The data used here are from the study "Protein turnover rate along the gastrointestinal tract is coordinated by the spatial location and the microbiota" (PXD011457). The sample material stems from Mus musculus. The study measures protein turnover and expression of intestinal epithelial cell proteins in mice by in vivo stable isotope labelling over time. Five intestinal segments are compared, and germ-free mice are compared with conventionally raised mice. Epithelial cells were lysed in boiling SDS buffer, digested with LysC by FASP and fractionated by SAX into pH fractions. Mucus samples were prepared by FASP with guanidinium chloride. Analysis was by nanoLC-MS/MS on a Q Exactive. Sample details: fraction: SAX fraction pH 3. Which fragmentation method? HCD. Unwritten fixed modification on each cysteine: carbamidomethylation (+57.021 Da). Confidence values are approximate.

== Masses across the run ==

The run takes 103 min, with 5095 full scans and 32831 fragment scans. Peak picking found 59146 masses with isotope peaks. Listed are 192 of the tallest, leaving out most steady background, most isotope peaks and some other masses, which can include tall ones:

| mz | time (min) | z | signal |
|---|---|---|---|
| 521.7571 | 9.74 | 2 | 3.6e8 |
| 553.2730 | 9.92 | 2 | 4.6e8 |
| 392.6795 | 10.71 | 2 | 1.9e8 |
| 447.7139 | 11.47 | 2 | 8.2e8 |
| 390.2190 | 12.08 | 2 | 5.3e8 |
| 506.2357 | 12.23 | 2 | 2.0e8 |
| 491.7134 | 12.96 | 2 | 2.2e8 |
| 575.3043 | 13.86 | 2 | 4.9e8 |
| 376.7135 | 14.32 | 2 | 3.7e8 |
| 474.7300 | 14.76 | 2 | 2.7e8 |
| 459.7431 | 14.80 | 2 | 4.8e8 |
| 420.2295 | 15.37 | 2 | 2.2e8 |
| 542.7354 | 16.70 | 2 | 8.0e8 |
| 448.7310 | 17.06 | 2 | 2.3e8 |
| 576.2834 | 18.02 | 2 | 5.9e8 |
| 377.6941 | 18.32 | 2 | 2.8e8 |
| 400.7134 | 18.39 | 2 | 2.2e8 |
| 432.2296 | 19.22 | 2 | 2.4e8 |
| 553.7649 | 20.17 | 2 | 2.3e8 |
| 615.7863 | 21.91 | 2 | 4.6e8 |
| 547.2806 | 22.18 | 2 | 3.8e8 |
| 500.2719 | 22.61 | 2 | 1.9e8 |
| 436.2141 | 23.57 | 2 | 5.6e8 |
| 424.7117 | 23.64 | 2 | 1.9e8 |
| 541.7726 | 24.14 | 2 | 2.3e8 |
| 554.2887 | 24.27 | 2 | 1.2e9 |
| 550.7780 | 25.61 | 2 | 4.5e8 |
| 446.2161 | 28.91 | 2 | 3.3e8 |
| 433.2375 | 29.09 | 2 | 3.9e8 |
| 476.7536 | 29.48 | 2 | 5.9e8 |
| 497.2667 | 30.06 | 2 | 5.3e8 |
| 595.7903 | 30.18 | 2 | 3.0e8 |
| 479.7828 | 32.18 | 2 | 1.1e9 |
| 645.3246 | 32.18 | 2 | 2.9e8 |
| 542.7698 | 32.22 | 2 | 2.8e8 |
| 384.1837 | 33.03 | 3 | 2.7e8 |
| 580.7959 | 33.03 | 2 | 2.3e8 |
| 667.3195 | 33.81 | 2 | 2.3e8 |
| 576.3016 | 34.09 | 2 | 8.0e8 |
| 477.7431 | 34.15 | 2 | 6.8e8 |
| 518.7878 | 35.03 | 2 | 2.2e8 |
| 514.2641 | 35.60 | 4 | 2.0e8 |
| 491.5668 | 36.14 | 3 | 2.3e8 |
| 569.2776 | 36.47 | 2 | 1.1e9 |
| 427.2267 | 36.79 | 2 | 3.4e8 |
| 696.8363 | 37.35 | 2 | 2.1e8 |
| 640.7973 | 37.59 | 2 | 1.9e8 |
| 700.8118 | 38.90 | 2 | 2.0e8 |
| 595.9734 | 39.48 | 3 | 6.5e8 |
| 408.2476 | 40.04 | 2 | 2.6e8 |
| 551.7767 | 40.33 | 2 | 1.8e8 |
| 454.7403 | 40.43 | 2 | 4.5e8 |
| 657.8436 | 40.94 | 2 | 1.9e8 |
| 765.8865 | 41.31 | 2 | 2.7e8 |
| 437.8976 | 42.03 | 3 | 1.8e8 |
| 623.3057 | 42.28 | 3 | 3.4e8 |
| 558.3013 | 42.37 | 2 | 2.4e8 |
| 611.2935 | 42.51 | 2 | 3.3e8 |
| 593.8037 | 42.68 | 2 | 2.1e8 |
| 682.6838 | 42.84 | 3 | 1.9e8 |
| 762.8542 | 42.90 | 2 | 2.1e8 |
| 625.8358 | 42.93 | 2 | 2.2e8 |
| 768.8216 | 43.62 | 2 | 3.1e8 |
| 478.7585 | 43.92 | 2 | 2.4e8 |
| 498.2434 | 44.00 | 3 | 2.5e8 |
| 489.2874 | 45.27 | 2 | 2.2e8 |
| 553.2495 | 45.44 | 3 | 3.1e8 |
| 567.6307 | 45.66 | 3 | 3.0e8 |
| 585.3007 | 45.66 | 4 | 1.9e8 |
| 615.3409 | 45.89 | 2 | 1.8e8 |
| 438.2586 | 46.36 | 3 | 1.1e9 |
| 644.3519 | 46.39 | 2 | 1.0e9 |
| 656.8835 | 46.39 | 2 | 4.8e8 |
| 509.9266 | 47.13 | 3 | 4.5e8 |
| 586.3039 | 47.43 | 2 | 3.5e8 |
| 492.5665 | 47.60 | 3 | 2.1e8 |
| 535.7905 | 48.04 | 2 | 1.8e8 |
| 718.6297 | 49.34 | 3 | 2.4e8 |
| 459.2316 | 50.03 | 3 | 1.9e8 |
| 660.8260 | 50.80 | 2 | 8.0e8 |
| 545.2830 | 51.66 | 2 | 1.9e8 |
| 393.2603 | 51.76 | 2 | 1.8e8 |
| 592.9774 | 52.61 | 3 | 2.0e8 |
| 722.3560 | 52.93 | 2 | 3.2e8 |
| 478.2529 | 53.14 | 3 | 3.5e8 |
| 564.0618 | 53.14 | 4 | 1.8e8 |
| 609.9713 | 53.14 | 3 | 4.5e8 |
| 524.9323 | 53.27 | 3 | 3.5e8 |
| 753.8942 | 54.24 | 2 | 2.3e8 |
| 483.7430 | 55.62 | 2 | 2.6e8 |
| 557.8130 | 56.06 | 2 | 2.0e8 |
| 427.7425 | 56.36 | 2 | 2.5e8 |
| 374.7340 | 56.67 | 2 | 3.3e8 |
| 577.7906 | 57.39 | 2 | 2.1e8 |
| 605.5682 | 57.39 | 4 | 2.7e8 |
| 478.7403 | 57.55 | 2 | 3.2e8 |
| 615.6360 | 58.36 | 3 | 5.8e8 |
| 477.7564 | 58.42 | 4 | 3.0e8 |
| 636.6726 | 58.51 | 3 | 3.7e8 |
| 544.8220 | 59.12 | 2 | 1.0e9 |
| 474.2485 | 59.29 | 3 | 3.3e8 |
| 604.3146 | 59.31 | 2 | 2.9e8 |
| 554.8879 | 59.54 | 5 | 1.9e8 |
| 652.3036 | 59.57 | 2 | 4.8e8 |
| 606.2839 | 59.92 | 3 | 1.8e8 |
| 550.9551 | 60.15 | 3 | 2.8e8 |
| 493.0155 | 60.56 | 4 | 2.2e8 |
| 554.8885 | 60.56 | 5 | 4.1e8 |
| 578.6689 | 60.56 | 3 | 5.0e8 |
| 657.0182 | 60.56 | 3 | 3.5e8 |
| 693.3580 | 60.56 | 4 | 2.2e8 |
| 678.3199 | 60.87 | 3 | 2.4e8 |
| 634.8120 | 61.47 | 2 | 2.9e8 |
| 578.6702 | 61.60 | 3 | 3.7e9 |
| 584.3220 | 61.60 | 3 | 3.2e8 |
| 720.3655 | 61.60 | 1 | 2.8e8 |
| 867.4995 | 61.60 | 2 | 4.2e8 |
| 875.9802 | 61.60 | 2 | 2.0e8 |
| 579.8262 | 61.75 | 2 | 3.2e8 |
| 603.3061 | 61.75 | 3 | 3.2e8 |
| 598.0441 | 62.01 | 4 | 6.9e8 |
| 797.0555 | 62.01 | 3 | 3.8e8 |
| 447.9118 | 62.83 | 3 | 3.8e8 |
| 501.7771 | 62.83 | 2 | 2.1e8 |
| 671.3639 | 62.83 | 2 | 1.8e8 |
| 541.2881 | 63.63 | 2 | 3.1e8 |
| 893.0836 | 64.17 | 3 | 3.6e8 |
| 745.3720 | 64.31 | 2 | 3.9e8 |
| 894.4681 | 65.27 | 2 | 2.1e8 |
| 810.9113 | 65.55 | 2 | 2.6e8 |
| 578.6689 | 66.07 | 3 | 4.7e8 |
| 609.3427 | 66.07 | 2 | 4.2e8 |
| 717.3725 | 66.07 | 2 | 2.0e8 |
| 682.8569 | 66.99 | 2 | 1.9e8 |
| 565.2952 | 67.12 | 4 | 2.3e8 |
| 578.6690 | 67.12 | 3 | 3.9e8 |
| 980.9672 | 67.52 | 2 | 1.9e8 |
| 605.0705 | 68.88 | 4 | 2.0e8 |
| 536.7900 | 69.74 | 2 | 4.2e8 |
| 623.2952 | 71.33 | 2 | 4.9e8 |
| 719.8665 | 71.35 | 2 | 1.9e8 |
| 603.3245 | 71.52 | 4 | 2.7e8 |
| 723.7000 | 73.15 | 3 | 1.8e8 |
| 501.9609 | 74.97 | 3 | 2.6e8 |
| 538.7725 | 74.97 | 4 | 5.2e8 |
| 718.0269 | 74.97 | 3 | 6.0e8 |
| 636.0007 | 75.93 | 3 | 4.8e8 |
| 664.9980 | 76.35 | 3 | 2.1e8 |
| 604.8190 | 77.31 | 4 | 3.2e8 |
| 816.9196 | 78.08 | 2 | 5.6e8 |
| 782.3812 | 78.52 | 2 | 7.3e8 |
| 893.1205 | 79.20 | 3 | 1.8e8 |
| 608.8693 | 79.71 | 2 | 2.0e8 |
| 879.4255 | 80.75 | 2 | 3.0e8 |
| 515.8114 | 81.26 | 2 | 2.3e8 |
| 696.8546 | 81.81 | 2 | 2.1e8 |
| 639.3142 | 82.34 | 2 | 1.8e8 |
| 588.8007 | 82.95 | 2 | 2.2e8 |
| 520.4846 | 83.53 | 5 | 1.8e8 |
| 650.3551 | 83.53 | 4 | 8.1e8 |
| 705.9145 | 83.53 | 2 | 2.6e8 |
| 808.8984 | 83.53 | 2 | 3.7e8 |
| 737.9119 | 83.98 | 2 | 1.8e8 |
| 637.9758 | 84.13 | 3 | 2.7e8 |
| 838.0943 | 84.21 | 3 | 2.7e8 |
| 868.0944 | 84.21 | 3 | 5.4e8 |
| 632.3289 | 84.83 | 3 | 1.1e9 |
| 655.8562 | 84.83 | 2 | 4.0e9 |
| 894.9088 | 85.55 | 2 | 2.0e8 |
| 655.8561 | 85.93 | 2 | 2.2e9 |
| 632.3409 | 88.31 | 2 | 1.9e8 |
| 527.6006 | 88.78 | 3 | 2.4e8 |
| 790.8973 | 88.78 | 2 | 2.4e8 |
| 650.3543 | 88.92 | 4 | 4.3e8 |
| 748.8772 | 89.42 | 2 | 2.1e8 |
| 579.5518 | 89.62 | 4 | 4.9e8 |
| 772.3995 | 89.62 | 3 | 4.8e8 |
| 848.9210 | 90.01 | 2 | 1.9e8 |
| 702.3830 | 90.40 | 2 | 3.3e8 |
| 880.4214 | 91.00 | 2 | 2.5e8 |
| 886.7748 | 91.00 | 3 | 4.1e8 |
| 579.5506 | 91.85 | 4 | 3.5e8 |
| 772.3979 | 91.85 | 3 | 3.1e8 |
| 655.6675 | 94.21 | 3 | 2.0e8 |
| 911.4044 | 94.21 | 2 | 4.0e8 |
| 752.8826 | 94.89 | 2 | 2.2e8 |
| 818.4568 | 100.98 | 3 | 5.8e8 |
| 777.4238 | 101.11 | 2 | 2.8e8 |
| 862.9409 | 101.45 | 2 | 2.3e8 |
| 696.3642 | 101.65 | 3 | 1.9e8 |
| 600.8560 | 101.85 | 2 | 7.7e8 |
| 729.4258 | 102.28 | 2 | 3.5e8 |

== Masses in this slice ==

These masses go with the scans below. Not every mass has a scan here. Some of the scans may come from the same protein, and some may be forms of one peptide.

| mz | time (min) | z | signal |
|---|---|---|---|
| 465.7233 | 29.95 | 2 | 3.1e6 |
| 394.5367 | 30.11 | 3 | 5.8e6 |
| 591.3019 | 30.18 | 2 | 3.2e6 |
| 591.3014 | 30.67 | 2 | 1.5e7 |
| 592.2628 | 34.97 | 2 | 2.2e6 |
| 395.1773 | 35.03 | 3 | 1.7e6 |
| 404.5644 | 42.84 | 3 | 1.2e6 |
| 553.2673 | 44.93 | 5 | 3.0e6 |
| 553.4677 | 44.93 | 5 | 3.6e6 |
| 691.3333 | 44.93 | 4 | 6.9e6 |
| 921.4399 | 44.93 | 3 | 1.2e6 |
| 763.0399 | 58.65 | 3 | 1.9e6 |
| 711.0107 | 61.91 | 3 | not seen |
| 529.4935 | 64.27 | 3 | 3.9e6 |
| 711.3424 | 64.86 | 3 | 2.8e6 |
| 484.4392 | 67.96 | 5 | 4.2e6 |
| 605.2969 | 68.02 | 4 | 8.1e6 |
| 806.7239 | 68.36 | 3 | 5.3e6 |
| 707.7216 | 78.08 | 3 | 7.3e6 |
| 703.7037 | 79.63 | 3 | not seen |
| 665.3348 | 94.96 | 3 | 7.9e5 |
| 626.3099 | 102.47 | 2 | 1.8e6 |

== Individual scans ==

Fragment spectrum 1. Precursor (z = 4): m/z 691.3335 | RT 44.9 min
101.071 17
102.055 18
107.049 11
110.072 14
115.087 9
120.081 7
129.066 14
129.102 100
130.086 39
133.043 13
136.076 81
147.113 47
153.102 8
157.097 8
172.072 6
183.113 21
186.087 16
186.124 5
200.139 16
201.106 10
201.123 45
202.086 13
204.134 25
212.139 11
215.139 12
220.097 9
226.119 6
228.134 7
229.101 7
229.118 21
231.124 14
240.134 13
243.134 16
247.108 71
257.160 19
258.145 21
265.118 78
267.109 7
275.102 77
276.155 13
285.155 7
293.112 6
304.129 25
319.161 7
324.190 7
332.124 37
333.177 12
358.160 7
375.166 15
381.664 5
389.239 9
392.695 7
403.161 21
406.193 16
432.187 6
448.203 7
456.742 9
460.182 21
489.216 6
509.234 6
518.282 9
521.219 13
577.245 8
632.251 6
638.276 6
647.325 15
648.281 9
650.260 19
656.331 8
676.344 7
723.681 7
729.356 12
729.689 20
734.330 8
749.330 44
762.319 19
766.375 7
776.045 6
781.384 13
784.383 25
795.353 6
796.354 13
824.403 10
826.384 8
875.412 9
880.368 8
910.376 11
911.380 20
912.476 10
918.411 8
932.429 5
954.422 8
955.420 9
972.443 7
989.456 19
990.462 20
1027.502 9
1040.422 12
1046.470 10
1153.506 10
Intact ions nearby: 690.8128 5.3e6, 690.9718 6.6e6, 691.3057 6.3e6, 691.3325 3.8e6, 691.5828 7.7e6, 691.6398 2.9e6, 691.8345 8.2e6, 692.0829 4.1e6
First choice: EYGAGVCSTRQEIGNLDKHEELEK
Confidence: 0.99
Protein: Serine palmitoyltransferase 2 (Sptlc2, P97363)
Marked peaks:
101.071: imm(Q)
102.055: a1
110.072: imm(H)
129.102: y1-H2O
130.086: y1-NH3
133.043: imm(C(cam))
136.076: imm(Y)
147.113: y1
186.087: internal GAG
228.134: internal AGV
258.145: y2-H2O
265.118: a2
275.102: b2-H2O
276.155: y2
285.155: internal IGN
293.112: b2
332.124: b3-H2O
389.239: y3
392.695: y6++
403.161: b4-H2O
456.742: y7++
460.182: b5-H2O
509.234: internal HEEL
518.282: y4
647.325: y5
656.331: y11++
729.356: y18+++
729.689: y18+++ M+1
766.375: y6-H2O
781.384: y20+++
784.383: y6
912.476: y7
1027.502: y8

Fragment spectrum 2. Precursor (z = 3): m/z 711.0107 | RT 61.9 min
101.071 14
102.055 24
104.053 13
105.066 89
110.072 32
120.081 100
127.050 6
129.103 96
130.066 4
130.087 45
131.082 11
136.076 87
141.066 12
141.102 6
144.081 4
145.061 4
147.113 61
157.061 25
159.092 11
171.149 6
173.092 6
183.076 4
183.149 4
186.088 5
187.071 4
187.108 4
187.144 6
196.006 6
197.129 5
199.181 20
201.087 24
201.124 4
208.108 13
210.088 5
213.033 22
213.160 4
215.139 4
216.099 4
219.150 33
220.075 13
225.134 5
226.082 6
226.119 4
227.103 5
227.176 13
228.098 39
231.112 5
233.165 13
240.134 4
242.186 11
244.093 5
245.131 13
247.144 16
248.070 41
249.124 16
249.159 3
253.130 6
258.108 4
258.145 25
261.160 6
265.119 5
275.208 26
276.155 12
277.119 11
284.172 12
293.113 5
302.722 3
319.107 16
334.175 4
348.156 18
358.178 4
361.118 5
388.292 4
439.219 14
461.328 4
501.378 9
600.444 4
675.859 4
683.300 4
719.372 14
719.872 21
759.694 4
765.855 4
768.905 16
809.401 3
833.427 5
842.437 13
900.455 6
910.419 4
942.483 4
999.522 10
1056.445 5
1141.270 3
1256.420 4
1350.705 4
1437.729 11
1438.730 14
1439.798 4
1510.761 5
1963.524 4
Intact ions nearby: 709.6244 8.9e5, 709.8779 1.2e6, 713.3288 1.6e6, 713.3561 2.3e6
First choice: SCAEFVSGSQLRIQEYEK
Confidence: 0.99
Protein: ATP synthase peripheral stalk subunit d, mitochondrial (Atp5pd, Q9DCX2)
Marked peaks:
101.071: imm(Q)
102.055: imm(E)
120.081: imm(F)
129.103: y1-H2O
130.087: y1-NH3
136.076: imm(Y)
147.113: y1
220.075: a2
248.070: b2
258.145: y2-H2O
276.155: y2
319.107: b3
334.175: internal FVS
348.156: internal AEF
361.118: internal CAE
439.219: y3
675.859: y11++
719.372: y12++
719.872: y12++ M+1
768.905: y13++
809.401: y6
833.427: y14-H2O++
842.437: y14++
942.483: y16++
1350.705: y11
1437.729: y12
1438.730: y12 M+1

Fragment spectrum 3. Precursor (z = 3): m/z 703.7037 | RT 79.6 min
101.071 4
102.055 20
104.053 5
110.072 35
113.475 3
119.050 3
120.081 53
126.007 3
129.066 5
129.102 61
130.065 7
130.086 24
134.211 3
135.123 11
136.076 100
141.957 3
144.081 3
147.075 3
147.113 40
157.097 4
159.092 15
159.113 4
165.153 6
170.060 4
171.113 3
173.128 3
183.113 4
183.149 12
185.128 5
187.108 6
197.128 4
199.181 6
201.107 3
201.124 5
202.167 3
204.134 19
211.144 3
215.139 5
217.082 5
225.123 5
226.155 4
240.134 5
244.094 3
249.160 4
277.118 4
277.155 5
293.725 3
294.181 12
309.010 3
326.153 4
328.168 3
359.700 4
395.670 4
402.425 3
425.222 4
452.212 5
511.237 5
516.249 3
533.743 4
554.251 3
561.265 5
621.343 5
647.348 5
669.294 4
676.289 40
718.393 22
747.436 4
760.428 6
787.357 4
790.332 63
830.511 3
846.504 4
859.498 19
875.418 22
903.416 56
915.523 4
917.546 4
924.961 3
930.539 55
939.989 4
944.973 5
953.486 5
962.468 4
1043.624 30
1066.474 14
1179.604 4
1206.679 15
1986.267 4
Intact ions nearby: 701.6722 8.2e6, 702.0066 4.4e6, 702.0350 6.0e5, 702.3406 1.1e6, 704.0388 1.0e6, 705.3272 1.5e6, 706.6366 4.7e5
First choice: RTSSEDNLYLAVLRASEGK
Confidence: 0.99
Protein: Isoform PLEC-1A of Plectin (Plec, Q9QXS1-3)
Marked peaks:
102.055: imm(E)
129.102: y1-H2O
130.086: y1-NH3
136.076: imm(Y)
147.113: y1
171.113: internal AV
185.128: internal LA
187.108: y2-NH3
204.134: y2
217.082: internal SE
249.160: internal LY-CO
277.155: internal LY
395.670: b7++
452.212: b8++
533.743: b9++
561.265: b5
647.348: y6
676.289: b6
760.428: y7
790.332: b7
859.498: y8
875.418: a8
903.416: b8
930.539: y9
944.973: b17-NH3++
953.486: b17++
1043.624: y10
1066.474: b9
1206.679: y11

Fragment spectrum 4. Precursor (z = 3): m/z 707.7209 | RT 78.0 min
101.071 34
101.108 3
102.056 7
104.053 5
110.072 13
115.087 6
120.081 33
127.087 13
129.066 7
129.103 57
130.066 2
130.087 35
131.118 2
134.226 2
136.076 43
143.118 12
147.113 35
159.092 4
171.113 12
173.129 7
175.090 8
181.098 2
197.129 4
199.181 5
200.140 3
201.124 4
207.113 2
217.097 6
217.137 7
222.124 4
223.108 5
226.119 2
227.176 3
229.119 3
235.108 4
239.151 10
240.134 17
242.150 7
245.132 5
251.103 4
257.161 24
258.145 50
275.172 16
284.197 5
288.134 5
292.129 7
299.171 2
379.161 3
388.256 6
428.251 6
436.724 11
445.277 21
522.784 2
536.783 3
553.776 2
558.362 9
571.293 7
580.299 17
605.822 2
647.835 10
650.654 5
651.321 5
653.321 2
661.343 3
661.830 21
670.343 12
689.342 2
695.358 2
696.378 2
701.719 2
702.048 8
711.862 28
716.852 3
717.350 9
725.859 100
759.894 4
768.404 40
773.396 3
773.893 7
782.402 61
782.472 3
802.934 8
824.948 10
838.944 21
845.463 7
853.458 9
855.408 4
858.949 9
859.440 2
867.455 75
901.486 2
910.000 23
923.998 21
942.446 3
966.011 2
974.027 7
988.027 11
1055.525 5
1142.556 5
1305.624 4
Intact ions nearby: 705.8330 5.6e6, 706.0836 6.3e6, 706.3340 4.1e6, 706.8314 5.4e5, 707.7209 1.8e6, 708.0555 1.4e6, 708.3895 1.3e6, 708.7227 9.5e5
First choice: EARMRVESLSYQLLGLQK
Confidence: 0.99
Protein: Lamin-B2 (Lmnb2, P21619)
Marked peaks:
101.071: imm(Q)
101.108: imm(K)
102.056: a1
104.053: imm(M)
129.103: y1-H2O
130.087: y1-NH3
136.076: imm(Y)
143.118: internal LG-CO
147.113: y1
171.113: internal LG
173.129: internal SL-CO
199.181: internal LL-CO
201.124: internal SL
223.108: internal SY-CO
227.176: internal LL
229.119: internal VE
242.150: internal QL
251.103: internal SY
257.161: y2-H2O
258.145: y2-NH3
275.172: y2
284.197: internal LLG
292.129: internal YQ
299.171: internal GLQ
379.161: internal SYQ
388.256: y3
428.251: y4-NH3
436.724: b7++
445.277: y4
536.783: b9++
558.362: y5
571.293: b10-H2O++
580.299: b10++
653.321: b11-NH3++
661.830: b11++
701.719: p-H2O+++
702.048: p-NH3+++
716.852: b12-H2O++
717.350: b12-NH3++
725.859: b12++
773.396: b13-H2O++
773.893: b13-NH3++
782.402: b13++
782.472: y7-NH3
838.944: b14++
855.408: b7-NH3
858.949: b15-NH3++
867.455: b15++
923.998: b16++
942.446: b8-NH3
988.027: b17++
1055.525: b9-NH3
1142.556: b10-NH3
1305.624: b11-NH3

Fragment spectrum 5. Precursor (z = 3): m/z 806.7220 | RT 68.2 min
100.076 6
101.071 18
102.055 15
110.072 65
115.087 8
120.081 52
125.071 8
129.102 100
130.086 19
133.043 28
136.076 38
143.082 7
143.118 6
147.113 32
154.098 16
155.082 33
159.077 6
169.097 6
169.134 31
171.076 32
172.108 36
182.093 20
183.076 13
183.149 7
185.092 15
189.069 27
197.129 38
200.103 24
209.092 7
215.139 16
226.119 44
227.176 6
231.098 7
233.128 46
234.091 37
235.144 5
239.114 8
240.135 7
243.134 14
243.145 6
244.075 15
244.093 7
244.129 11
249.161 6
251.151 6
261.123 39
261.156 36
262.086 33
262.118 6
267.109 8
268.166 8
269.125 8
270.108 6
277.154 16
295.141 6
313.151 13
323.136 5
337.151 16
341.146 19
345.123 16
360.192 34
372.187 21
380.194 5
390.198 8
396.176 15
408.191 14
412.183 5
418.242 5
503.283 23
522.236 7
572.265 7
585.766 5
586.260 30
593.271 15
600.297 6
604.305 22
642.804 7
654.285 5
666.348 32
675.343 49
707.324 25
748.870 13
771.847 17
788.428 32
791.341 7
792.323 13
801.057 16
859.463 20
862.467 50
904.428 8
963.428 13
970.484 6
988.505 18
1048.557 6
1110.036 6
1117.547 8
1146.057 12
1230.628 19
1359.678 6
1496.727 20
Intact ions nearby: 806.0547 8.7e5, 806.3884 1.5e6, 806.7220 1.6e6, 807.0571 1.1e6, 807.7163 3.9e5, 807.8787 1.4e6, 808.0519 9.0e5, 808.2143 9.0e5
First choice: QASAAENHIHELEEALAGERDK
Confidence: 0.90
Protein: Lamin-B2 (Lmnb2, P21619)
Marked peaks:
101.071: a1
102.055: imm(E)
110.072: imm(H)
129.102: y1-H2O
130.086: y1-NH3
147.113: y1
172.108: a2
182.093: b2-H2O
183.076: b2-NH3
200.103: b2
244.129: y2-H2O
269.125: b3-H2O
270.108: b3-NH3
341.146: b4-NH3
380.194: internal IHE
396.176: b8-H2O++
412.183: b5-NH3
418.242: y3
585.766: b11-H2O++
586.260: b11-NH3++
604.305: y5
642.804: b12-NH3++
654.285: b7-H2O
675.343: y6
707.324: b13-NH3++
748.870: y13++
771.847: b14-NH3++
788.428: y7
791.341: b8-H2O
792.323: b8-NH3
801.057: p-NH3+++
859.463: y8
904.428: b9-H2O
988.505: y9
1110.036: y20++
1117.547: y10
1230.628: y11
1359.678: y12
1496.727: y13

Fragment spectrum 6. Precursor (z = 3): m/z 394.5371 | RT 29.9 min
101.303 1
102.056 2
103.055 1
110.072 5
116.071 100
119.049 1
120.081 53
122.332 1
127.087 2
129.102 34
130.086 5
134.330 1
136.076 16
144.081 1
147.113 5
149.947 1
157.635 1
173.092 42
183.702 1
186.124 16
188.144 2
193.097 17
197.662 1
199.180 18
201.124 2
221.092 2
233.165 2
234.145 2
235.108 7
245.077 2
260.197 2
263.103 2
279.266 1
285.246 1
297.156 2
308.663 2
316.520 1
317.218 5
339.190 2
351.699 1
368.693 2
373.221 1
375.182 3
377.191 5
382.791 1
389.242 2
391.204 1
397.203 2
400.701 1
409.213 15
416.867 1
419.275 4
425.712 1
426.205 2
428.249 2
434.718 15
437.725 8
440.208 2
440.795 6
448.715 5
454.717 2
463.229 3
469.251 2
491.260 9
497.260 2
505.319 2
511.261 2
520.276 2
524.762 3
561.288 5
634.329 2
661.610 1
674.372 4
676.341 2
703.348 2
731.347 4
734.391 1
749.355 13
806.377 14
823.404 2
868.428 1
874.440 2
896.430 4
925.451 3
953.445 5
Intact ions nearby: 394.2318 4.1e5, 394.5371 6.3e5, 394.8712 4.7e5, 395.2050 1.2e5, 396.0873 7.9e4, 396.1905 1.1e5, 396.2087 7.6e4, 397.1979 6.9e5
First choice: GYRKEDFLGP
Confidence: 0.99
Protein: Plakophilin-3 (Pkp3, Q9QY23)
Marked peaks:
102.056: imm(E)
116.071: y1
120.081: imm(F)
136.076: imm(Y)
173.092: y2
193.097: a2
221.092: b2
235.108: internal DF-CO
245.077: internal ED
263.103: internal DF
308.663: b5-H2O++
375.182: b6++
377.191: b3
440.208: b7-NH3++
448.715: b7++
524.762: b9-H2O++
634.329: b5
731.347: b6-H2O
749.355: b6
868.428: a7
896.430: b7

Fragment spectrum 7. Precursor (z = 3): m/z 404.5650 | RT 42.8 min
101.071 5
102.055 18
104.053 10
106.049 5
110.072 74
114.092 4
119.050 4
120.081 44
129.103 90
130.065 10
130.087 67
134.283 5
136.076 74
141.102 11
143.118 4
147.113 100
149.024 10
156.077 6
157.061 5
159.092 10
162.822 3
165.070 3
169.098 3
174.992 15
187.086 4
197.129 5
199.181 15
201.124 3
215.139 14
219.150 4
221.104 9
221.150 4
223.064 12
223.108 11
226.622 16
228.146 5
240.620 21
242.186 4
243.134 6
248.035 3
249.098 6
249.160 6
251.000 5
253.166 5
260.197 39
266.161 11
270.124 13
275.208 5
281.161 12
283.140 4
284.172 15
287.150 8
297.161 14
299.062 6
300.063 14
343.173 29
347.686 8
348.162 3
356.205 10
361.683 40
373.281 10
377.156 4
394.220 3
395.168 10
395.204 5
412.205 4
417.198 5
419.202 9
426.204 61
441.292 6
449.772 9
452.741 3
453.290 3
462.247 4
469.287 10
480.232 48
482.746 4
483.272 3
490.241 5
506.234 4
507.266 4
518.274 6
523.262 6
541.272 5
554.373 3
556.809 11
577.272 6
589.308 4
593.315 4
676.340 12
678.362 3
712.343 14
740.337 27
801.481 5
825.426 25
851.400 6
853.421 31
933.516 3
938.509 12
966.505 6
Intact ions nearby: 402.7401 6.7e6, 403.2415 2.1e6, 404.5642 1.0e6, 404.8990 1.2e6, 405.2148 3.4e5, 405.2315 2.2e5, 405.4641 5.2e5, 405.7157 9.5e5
First choice: VFRDASYLLK
Confidence: 0.99
Protein: Zinc finger protein 865 (Znf865, Q3U3I9)
Marked peaks:
120.081: imm(F)
129.103: y1-H2O
130.087: y1-NH3
136.076: imm(Y)
147.113: y1
219.150: a2
242.186: y2-H2O
260.197: y2
343.173: internal RDA
373.281: y3
419.202: internal FRD
483.272: y8++
490.241: internal FRDA
518.274: b4
556.809: y9++
589.308: b5
676.340: b6

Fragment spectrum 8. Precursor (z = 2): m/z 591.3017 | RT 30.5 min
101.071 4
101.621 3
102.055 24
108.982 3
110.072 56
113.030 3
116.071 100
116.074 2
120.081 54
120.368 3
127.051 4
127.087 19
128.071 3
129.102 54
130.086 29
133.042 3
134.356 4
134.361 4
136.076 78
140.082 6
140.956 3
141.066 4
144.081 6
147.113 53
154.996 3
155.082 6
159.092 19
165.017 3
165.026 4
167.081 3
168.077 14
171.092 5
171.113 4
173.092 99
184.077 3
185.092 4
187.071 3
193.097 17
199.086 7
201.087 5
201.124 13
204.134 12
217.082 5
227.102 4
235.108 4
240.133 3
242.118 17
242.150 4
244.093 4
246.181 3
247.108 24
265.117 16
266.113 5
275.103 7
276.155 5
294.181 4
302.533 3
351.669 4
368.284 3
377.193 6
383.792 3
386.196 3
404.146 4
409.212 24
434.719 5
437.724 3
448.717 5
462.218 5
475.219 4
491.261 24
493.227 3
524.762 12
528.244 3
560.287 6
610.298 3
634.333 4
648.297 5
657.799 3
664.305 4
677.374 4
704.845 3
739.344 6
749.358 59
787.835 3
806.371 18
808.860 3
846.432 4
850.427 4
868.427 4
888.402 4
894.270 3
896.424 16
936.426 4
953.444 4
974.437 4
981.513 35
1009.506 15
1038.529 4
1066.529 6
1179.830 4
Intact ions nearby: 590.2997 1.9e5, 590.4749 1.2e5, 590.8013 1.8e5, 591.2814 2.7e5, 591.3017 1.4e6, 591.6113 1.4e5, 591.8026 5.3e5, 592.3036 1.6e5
The same neutral mass as scan 6, in a different charge state. The peaks in common include that scan's b3, b5, b6, b7, b7++, y1 and y2.
First choice: GYRKEDFLGP
Confidence: 0.99
Protein: Plakophilin-3 (Pkp3, Q9QY23)
Marked peaks:
102.055: imm(E)
116.071: y1
120.081: imm(F)
136.076: imm(Y)
155.082: y2-H2O
173.092: y2
193.097: a2
377.193: b3
448.717: b7++
524.762: b9-H2O++
634.333: b5
749.358: b6
868.427: a7
896.424: b7
981.513: a8
1009.506: b8
1066.529: b9

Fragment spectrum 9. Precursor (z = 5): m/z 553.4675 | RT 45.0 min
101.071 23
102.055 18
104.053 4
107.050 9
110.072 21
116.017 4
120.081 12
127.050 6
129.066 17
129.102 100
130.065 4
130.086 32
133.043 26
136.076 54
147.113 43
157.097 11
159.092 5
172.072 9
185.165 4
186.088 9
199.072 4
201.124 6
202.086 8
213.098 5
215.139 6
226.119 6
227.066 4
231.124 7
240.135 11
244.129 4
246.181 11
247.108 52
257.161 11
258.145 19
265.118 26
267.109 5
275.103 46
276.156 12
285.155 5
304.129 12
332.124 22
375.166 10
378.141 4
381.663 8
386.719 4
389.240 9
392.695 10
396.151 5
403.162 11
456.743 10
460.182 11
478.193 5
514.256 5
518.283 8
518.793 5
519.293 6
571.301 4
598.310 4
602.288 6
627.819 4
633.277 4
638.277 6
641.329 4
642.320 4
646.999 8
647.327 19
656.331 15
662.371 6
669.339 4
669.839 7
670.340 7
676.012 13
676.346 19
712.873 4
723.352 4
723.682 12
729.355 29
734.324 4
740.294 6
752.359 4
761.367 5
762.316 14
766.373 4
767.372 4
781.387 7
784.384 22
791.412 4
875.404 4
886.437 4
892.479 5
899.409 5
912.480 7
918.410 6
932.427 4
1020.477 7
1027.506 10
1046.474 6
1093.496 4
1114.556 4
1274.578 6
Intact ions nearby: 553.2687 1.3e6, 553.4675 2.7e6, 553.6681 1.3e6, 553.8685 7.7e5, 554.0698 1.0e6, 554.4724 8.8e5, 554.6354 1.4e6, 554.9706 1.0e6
First choice: EYGAGVCSTRQEIGNLDKHEELEK with an M+1 precursor
Confidence: 0.99
Protein: Serine palmitoyltransferase 2 (Sptlc2, P97363)
Marked peaks:
101.071: imm(Q)
102.055: a1
110.072: imm(H)
129.066: internal GA
129.102: y1-H2O
130.086: y1-NH3
133.043: imm(C(cam))
136.076: imm(Y)
147.113: y1
157.097: internal GV
172.072: internal GN
186.088: internal GAG
244.129: internal DK
258.145: y2-H2O
265.118: a2
267.109: internal HE
275.103: b2-H2O
276.156: y2
285.155: internal IGN
332.124: b3-H2O
378.141: internal HEE-H2O
389.240: y3
392.695: y6++
396.151: internal HEE
403.162: b4-H2O
456.743: y7++
460.182: b5-H2O
478.193: b5
514.256: y8++
518.283: y4
627.819: y10++
646.999: y16+++
647.327: y5
656.331: y11++
676.012: y17+++
676.346: y17+++ M+1
712.873: y12++
729.355: y18+++
766.373: y6-H2O
767.372: y6-H2O M+1
781.387: y20+++
784.384: y6
912.480: y7
1027.506: y8

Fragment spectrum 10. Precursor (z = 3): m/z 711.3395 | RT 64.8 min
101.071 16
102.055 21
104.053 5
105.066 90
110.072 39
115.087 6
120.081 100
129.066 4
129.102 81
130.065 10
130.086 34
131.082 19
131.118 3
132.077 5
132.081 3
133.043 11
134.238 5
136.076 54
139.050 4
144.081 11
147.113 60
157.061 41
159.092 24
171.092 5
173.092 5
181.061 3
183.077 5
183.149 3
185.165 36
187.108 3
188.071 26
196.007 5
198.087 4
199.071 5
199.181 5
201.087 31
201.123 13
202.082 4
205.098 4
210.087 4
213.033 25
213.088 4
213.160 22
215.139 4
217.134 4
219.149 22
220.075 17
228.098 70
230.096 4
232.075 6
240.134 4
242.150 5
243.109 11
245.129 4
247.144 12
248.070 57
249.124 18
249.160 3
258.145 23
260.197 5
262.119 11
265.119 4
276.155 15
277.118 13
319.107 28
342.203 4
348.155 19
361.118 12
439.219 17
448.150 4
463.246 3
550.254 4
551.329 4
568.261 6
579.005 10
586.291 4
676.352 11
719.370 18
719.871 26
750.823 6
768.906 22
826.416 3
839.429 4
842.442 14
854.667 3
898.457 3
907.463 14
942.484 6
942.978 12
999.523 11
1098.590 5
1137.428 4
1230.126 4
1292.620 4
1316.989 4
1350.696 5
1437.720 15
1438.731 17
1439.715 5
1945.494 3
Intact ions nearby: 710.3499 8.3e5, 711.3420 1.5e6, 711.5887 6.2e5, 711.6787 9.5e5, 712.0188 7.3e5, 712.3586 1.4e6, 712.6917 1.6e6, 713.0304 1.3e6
First choice: SCAEFVSGSQLRIQEYEK with an M+1 precursor
Confidence: 0.90
Protein: ATP synthase peripheral stalk subunit d, mitochondrial (Atp5pd, Q9DCX2)
Marked peaks:
101.071: imm(Q)
102.055: imm(E)
120.081: imm(F)
129.102: y1-H2O
130.086: y1-NH3
133.043: imm(C(cam))
136.076: imm(Y)
147.113: y1
220.075: a2
248.070: b2
258.145: y2-H2O
276.155: y2
319.107: b3
348.155: internal AEF
361.118: internal CAE
439.219: y3
448.150: b4
550.254: y4-H2O
568.261: y4
719.370: y12++
719.871: y12++ M+1
768.906: y13++
842.442: y14++
942.484: y16++
942.978: y16++ M+1
1350.696: y11

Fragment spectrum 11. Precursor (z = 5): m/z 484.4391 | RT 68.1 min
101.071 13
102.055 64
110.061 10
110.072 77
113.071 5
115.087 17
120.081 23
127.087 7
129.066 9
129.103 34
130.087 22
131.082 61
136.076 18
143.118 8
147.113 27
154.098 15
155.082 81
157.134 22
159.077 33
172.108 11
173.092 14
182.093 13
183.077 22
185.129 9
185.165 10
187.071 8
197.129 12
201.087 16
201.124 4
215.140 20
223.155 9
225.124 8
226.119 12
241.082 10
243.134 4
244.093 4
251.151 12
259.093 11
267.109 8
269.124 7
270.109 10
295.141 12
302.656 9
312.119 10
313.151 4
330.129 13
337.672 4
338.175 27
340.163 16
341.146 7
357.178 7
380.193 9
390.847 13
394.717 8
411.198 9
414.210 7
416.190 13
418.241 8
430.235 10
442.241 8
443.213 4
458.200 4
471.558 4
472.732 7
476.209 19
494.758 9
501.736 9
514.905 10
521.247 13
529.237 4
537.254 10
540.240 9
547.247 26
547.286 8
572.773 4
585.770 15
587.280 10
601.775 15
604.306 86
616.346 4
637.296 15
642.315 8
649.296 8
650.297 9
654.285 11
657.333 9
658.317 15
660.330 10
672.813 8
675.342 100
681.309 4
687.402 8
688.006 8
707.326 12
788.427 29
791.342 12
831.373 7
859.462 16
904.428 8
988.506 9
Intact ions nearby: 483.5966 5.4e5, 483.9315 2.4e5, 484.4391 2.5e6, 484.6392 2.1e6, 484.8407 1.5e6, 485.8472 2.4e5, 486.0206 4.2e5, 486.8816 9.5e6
The same neutral mass as scan 5, in a different charge state and at about the same time. Recurring here: scan 5's y1, y3, y5, y6, y7, y8 and y9.
First choice: QASAAENHIHELEEALAGERDK
Confidence: 0.90
Protein: Lamin-B2 (Lmnb2, P21619)
Marked peaks:
101.071: a1
102.055: imm(E)
110.072: imm(H)
129.066: internal AG
129.103: y1-H2O
130.087: y1-NH3
131.082: internal AS-CO
147.113: y1
157.134: internal AL-CO
159.077: internal AS
172.108: a2
173.092: internal AE-CO
182.093: b2-H2O
183.077: b2-NH3
185.129: internal AL
187.071: internal GE
201.087: internal AE
215.140: internal EL-CO
223.155: internal HI-CO
225.124: internal EL-H2O
241.082: internal EE-H2O
243.134: internal EL
244.093: internal EN
251.151: internal HI
259.093: internal EE
267.109: internal HE
269.124: b3-H2O
270.109: b3-NH3
302.656: y5++
312.119: internal EEA-H2O
330.129: internal EEA
338.175: y6++
340.163: b4-H2O
341.146: b4-NH3
380.193: internal IHE
394.717: y7++
411.198: b5-H2O
414.210: internal AGER
418.241: y3
430.235: y8++
443.213: internal LEEA
458.200: internal GERD
494.758: y9++
521.247: b10-H2O++
540.240: b6-H2O
547.286: y4
585.770: b11-H2O++
587.280: y5-NH3
604.306: y5
642.315: b12-H2O++
654.285: b7-H2O
657.333: y6-H2O
658.317: y6-NH3
675.342: y6
707.326: b13-NH3++
788.427: y7
791.342: b8-H2O
859.462: y8
904.428: b9-H2O
988.506: y9

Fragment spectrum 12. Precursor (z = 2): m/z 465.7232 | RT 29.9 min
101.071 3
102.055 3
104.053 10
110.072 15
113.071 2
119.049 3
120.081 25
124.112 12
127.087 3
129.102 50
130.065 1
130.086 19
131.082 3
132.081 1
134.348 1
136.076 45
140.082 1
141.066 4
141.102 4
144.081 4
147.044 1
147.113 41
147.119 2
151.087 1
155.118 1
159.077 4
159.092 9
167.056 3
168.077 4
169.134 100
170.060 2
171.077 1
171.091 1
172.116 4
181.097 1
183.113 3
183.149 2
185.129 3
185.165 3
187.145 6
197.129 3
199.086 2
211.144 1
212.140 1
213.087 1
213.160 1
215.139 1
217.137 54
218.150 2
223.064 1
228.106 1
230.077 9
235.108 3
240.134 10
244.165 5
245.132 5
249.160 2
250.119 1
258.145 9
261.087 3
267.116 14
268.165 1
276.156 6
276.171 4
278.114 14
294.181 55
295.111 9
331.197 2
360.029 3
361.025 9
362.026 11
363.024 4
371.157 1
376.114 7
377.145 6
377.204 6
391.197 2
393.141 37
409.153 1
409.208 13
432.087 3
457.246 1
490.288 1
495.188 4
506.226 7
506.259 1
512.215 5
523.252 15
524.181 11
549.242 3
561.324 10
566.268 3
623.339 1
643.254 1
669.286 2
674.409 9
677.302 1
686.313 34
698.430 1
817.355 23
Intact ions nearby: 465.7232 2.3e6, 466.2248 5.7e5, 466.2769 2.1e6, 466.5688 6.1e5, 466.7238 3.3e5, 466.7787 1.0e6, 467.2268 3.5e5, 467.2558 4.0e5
First choice: IMYNDFK
Confidence: 0.99
Protein: GTP-binding protein 10 (Gtpbp10, Q8K013)
Marked peaks:
104.053: imm(M)
120.081: imm(F)
129.102: y1-H2O
130.086: y1-NH3
136.076: imm(Y)
147.113: y1
217.137: a2
230.077: internal ND
245.132: b2
250.119: internal YN-CO
267.116: internal MY-CO
276.171: y2-H2O
278.114: internal YN
294.181: y2
295.111: internal MY
377.145: internal NDF
391.197: y3-H2O
393.141: internal YND
409.153: internal MYN
409.208: y3
506.226: y4-NH3
523.252: y4
524.181: internal MYND
669.286: y5-NH3
686.313: y5
817.355: y6
Further peaks fit a co-eluting peptide: GTVLALTEK [z=2] - b2 159.077, b3 258.145, y2 276.156, y3 377.204, y4 490.288, y5 561.324, y6 674.409

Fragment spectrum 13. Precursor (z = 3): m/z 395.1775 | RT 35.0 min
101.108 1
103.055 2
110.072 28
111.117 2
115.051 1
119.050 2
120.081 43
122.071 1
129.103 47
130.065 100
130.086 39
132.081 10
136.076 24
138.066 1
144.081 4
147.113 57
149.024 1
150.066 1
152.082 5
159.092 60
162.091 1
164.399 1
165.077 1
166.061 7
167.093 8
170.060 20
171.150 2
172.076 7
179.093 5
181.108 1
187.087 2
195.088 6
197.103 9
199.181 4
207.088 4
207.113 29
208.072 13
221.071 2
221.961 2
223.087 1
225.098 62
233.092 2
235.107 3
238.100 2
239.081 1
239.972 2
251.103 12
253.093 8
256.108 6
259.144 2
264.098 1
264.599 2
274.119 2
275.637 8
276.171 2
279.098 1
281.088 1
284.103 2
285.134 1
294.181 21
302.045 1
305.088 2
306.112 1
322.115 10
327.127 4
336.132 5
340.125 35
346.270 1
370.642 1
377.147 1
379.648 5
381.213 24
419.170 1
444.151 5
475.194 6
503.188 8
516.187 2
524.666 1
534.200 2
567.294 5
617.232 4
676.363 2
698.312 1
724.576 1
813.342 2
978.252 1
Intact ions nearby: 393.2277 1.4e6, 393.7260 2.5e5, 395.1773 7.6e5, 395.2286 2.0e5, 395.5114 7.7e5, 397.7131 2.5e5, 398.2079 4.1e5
First choice: SHDYNWSFK
Confidence: 0.99
Protein: Serine palmitoyltransferase 2 (Sptlc2, P97363)
Marked peaks:
101.108: imm(K)
110.072: imm(H)
120.081: imm(F)
129.103: y1-H2O
130.086: y1-NH3
136.076: imm(Y)
147.113: y1
159.092: imm(W)
197.103: a2
207.088: b2-H2O
207.113: internal SF-CO
225.098: b2
235.107: internal SF
251.103: internal DY-CO
253.093: internal HD
256.108: internal WS-H2O
274.119: internal WS
275.637: y4-NH3++
276.171: y2-H2O
279.098: internal DY
294.181: y2
322.115: b3-H2O
340.125: b3
381.213: y3
475.194: a4
503.188: b4
567.294: y4
617.232: b5

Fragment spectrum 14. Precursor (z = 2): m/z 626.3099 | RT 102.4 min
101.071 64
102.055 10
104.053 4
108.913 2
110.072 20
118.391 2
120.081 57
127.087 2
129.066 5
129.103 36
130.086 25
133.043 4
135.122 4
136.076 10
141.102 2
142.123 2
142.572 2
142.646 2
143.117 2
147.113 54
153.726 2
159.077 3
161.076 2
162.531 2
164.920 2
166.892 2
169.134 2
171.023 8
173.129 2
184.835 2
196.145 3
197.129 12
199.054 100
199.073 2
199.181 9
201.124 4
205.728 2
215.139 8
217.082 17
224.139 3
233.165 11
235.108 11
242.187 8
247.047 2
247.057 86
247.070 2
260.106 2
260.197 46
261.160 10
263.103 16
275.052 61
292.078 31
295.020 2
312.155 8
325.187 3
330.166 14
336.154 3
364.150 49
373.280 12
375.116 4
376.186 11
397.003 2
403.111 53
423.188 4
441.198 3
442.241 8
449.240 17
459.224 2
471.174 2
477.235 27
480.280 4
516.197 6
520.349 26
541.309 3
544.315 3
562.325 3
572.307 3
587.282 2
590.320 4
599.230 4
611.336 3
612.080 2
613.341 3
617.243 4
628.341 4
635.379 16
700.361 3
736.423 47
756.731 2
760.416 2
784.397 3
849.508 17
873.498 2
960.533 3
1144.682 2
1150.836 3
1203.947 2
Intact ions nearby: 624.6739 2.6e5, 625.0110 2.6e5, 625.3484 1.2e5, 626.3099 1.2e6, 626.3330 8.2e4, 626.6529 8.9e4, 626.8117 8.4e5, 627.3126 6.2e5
First choice: unidentified

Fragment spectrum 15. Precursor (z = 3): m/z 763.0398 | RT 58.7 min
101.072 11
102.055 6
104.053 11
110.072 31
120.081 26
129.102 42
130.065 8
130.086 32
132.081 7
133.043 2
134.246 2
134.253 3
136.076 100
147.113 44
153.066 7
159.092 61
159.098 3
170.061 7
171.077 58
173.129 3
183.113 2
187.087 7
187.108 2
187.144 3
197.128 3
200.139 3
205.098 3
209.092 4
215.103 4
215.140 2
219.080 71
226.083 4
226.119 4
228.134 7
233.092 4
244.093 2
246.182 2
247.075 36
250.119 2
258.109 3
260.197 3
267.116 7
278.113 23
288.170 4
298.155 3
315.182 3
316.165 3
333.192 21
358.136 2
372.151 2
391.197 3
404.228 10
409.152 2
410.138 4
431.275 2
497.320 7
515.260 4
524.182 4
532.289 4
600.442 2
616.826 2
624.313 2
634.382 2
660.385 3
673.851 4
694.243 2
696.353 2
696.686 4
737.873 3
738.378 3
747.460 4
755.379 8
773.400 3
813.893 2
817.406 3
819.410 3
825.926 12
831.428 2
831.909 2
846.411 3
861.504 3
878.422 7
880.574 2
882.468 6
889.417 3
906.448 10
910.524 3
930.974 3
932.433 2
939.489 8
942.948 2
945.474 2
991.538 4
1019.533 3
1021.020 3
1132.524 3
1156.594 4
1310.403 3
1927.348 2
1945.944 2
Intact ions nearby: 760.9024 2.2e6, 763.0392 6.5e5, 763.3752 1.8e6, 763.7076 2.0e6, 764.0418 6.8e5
First choice: DMYNIIRIHNQNNEQAWK
Confidence: 0.99
Protein: Holocytochrome c-type synthase (Hccs, P53702)
Marked peaks:
101.072: imm(Q)
102.055: imm(E)
104.053: imm(M)
110.072: imm(H)
129.102: y1-H2O
130.086: y1-NH3
136.076: imm(Y)
147.113: y1
159.092: imm(W)
200.139: internal NI-CO
219.080: a2
226.083: internal NE-H2O
228.134: internal NI
244.093: internal NE
247.075: b2
250.119: internal YN-CO
258.109: internal EQ
278.113: internal YN
315.182: y2-H2O
316.165: y2-NH3
333.192: y2
358.136: internal NNE
372.151: internal NEQ
391.197: internal YNI
404.228: y3
409.152: internal MYN
410.138: b3
497.320: internal NIIR
515.260: y4-NH3
524.182: b4
532.289: y4
813.893: b13++
817.406: y13-NH3++
825.926: y13++
878.422: b14++
882.468: y14++
889.417: y7
906.448: b7
930.974: y15-NH3++
939.489: y15++
991.538: a8
1019.533: b8
1021.020: y16++
1156.594: b9

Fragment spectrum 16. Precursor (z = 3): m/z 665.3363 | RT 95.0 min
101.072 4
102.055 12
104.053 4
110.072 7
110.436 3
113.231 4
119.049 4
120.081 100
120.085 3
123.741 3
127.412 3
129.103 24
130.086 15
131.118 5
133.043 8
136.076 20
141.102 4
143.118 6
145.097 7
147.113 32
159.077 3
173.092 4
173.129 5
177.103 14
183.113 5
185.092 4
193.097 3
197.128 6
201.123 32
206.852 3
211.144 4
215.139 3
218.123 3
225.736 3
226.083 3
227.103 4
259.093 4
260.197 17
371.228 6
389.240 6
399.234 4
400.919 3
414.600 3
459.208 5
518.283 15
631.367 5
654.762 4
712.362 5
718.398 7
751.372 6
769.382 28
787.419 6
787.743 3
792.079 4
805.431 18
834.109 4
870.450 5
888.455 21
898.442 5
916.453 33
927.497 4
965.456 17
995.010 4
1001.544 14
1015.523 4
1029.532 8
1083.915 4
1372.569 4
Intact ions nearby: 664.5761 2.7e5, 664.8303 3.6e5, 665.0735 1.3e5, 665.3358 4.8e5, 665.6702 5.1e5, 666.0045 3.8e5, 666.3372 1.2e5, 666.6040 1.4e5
First choice: ELRSPEGFLCSSIEELK
Confidence: 0.99
Protein: PAN2-PAN3 deadenylation complex catalytic subunit Pan2 (Pan2, Q8BGF7)
Marked peaks:
102.055: a1
120.081: imm(F)
129.103: y1-H2O
130.086: y1-NH3
133.043: imm(C(cam))
147.113: y1
173.129: internal SI-CO
183.113: internal SI-H2O
185.092: internal SP
201.123: internal SI
215.139: a2
227.103: internal PE
259.093: internal EE
260.197: y2
371.228: y3-H2O
389.240: y3
399.234: b3
459.208: internal SIEE
518.283: y4
631.367: y5
712.362: b6
718.398: y6
751.372: b7-H2O
769.382: b7
787.419: y7-H2O
805.431: y7
888.455: a8
898.442: b8-H2O
916.453: b8
965.456: y8
1001.544: a9
1029.532: b9

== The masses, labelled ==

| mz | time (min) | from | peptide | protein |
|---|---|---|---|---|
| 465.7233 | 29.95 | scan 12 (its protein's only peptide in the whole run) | IMYNDFK | Gtpbp10 (rests on one peptide) |
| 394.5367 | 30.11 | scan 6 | GYRKEDFLGP | Pkp3 |
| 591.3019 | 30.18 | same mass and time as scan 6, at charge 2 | GYRKEDFLGP | Pkp3 |
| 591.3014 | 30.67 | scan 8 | GYRKEDFLGP | Pkp3 |
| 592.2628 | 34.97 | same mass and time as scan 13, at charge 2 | SHDYNWSFK | Sptlc2 |
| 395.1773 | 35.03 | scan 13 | SHDYNWSFK | Sptlc2 |
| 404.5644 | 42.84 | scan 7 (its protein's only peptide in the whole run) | VFRDASYLLK | Znf865 (rests on one peptide) |
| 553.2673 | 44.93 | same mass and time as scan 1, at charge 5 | EYGAGVCSTRQEIGNLDKHEELEK | Sptlc2 |
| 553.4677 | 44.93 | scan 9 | EYGAGVCSTRQEIGNLDKHEELEK with an M+1 precursor | Sptlc2 |
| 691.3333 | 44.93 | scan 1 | EYGAGVCSTRQEIGNLDKHEELEK | Sptlc2 |
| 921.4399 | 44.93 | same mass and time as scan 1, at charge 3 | EYGAGVCSTRQEIGNLDKHEELEK | Sptlc2 |
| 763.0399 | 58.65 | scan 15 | DMYNIIRIHNQNNEQAWK | Hccs |
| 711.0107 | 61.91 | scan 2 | SCAEFVSGSQLRIQEYEK | Atp5pd |
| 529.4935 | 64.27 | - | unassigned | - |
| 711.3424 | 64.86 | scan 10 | SCAEFVSGSQLRIQEYEK with an M+1 precursor | Atp5pd |
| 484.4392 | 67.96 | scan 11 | QASAAENHIHELEEALAGERDK | Lmnb2 |
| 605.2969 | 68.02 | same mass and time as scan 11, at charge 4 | QASAAENHIHELEEALAGERDK | Lmnb2 |
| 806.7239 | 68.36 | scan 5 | QASAAENHIHELEEALAGERDK | Lmnb2 |
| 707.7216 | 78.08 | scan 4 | EARMRVESLSYQLLGLQK | Lmnb2 |
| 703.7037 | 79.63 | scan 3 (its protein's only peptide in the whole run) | RTSSEDNLYLAVLRASEGK | Plec (rests on one peptide) |
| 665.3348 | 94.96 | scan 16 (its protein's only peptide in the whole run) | ELRSPEGFLCSSIEELK | Pan2 (rests on one peptide) |
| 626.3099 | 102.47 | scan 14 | unassigned | - |

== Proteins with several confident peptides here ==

- Scans 1, 9 and 13: 2 peptides of Serine palmitoyltransferase 2 (Sptlc2, P97363). These scans cover residues 151-159 and 196-219 of its 560 residues.
- Scans 4, 5 and 11: 2 peptides of Lamin-B2 (Lmnb2, P21619). These scans cover residues 287-326 of its 596 residues.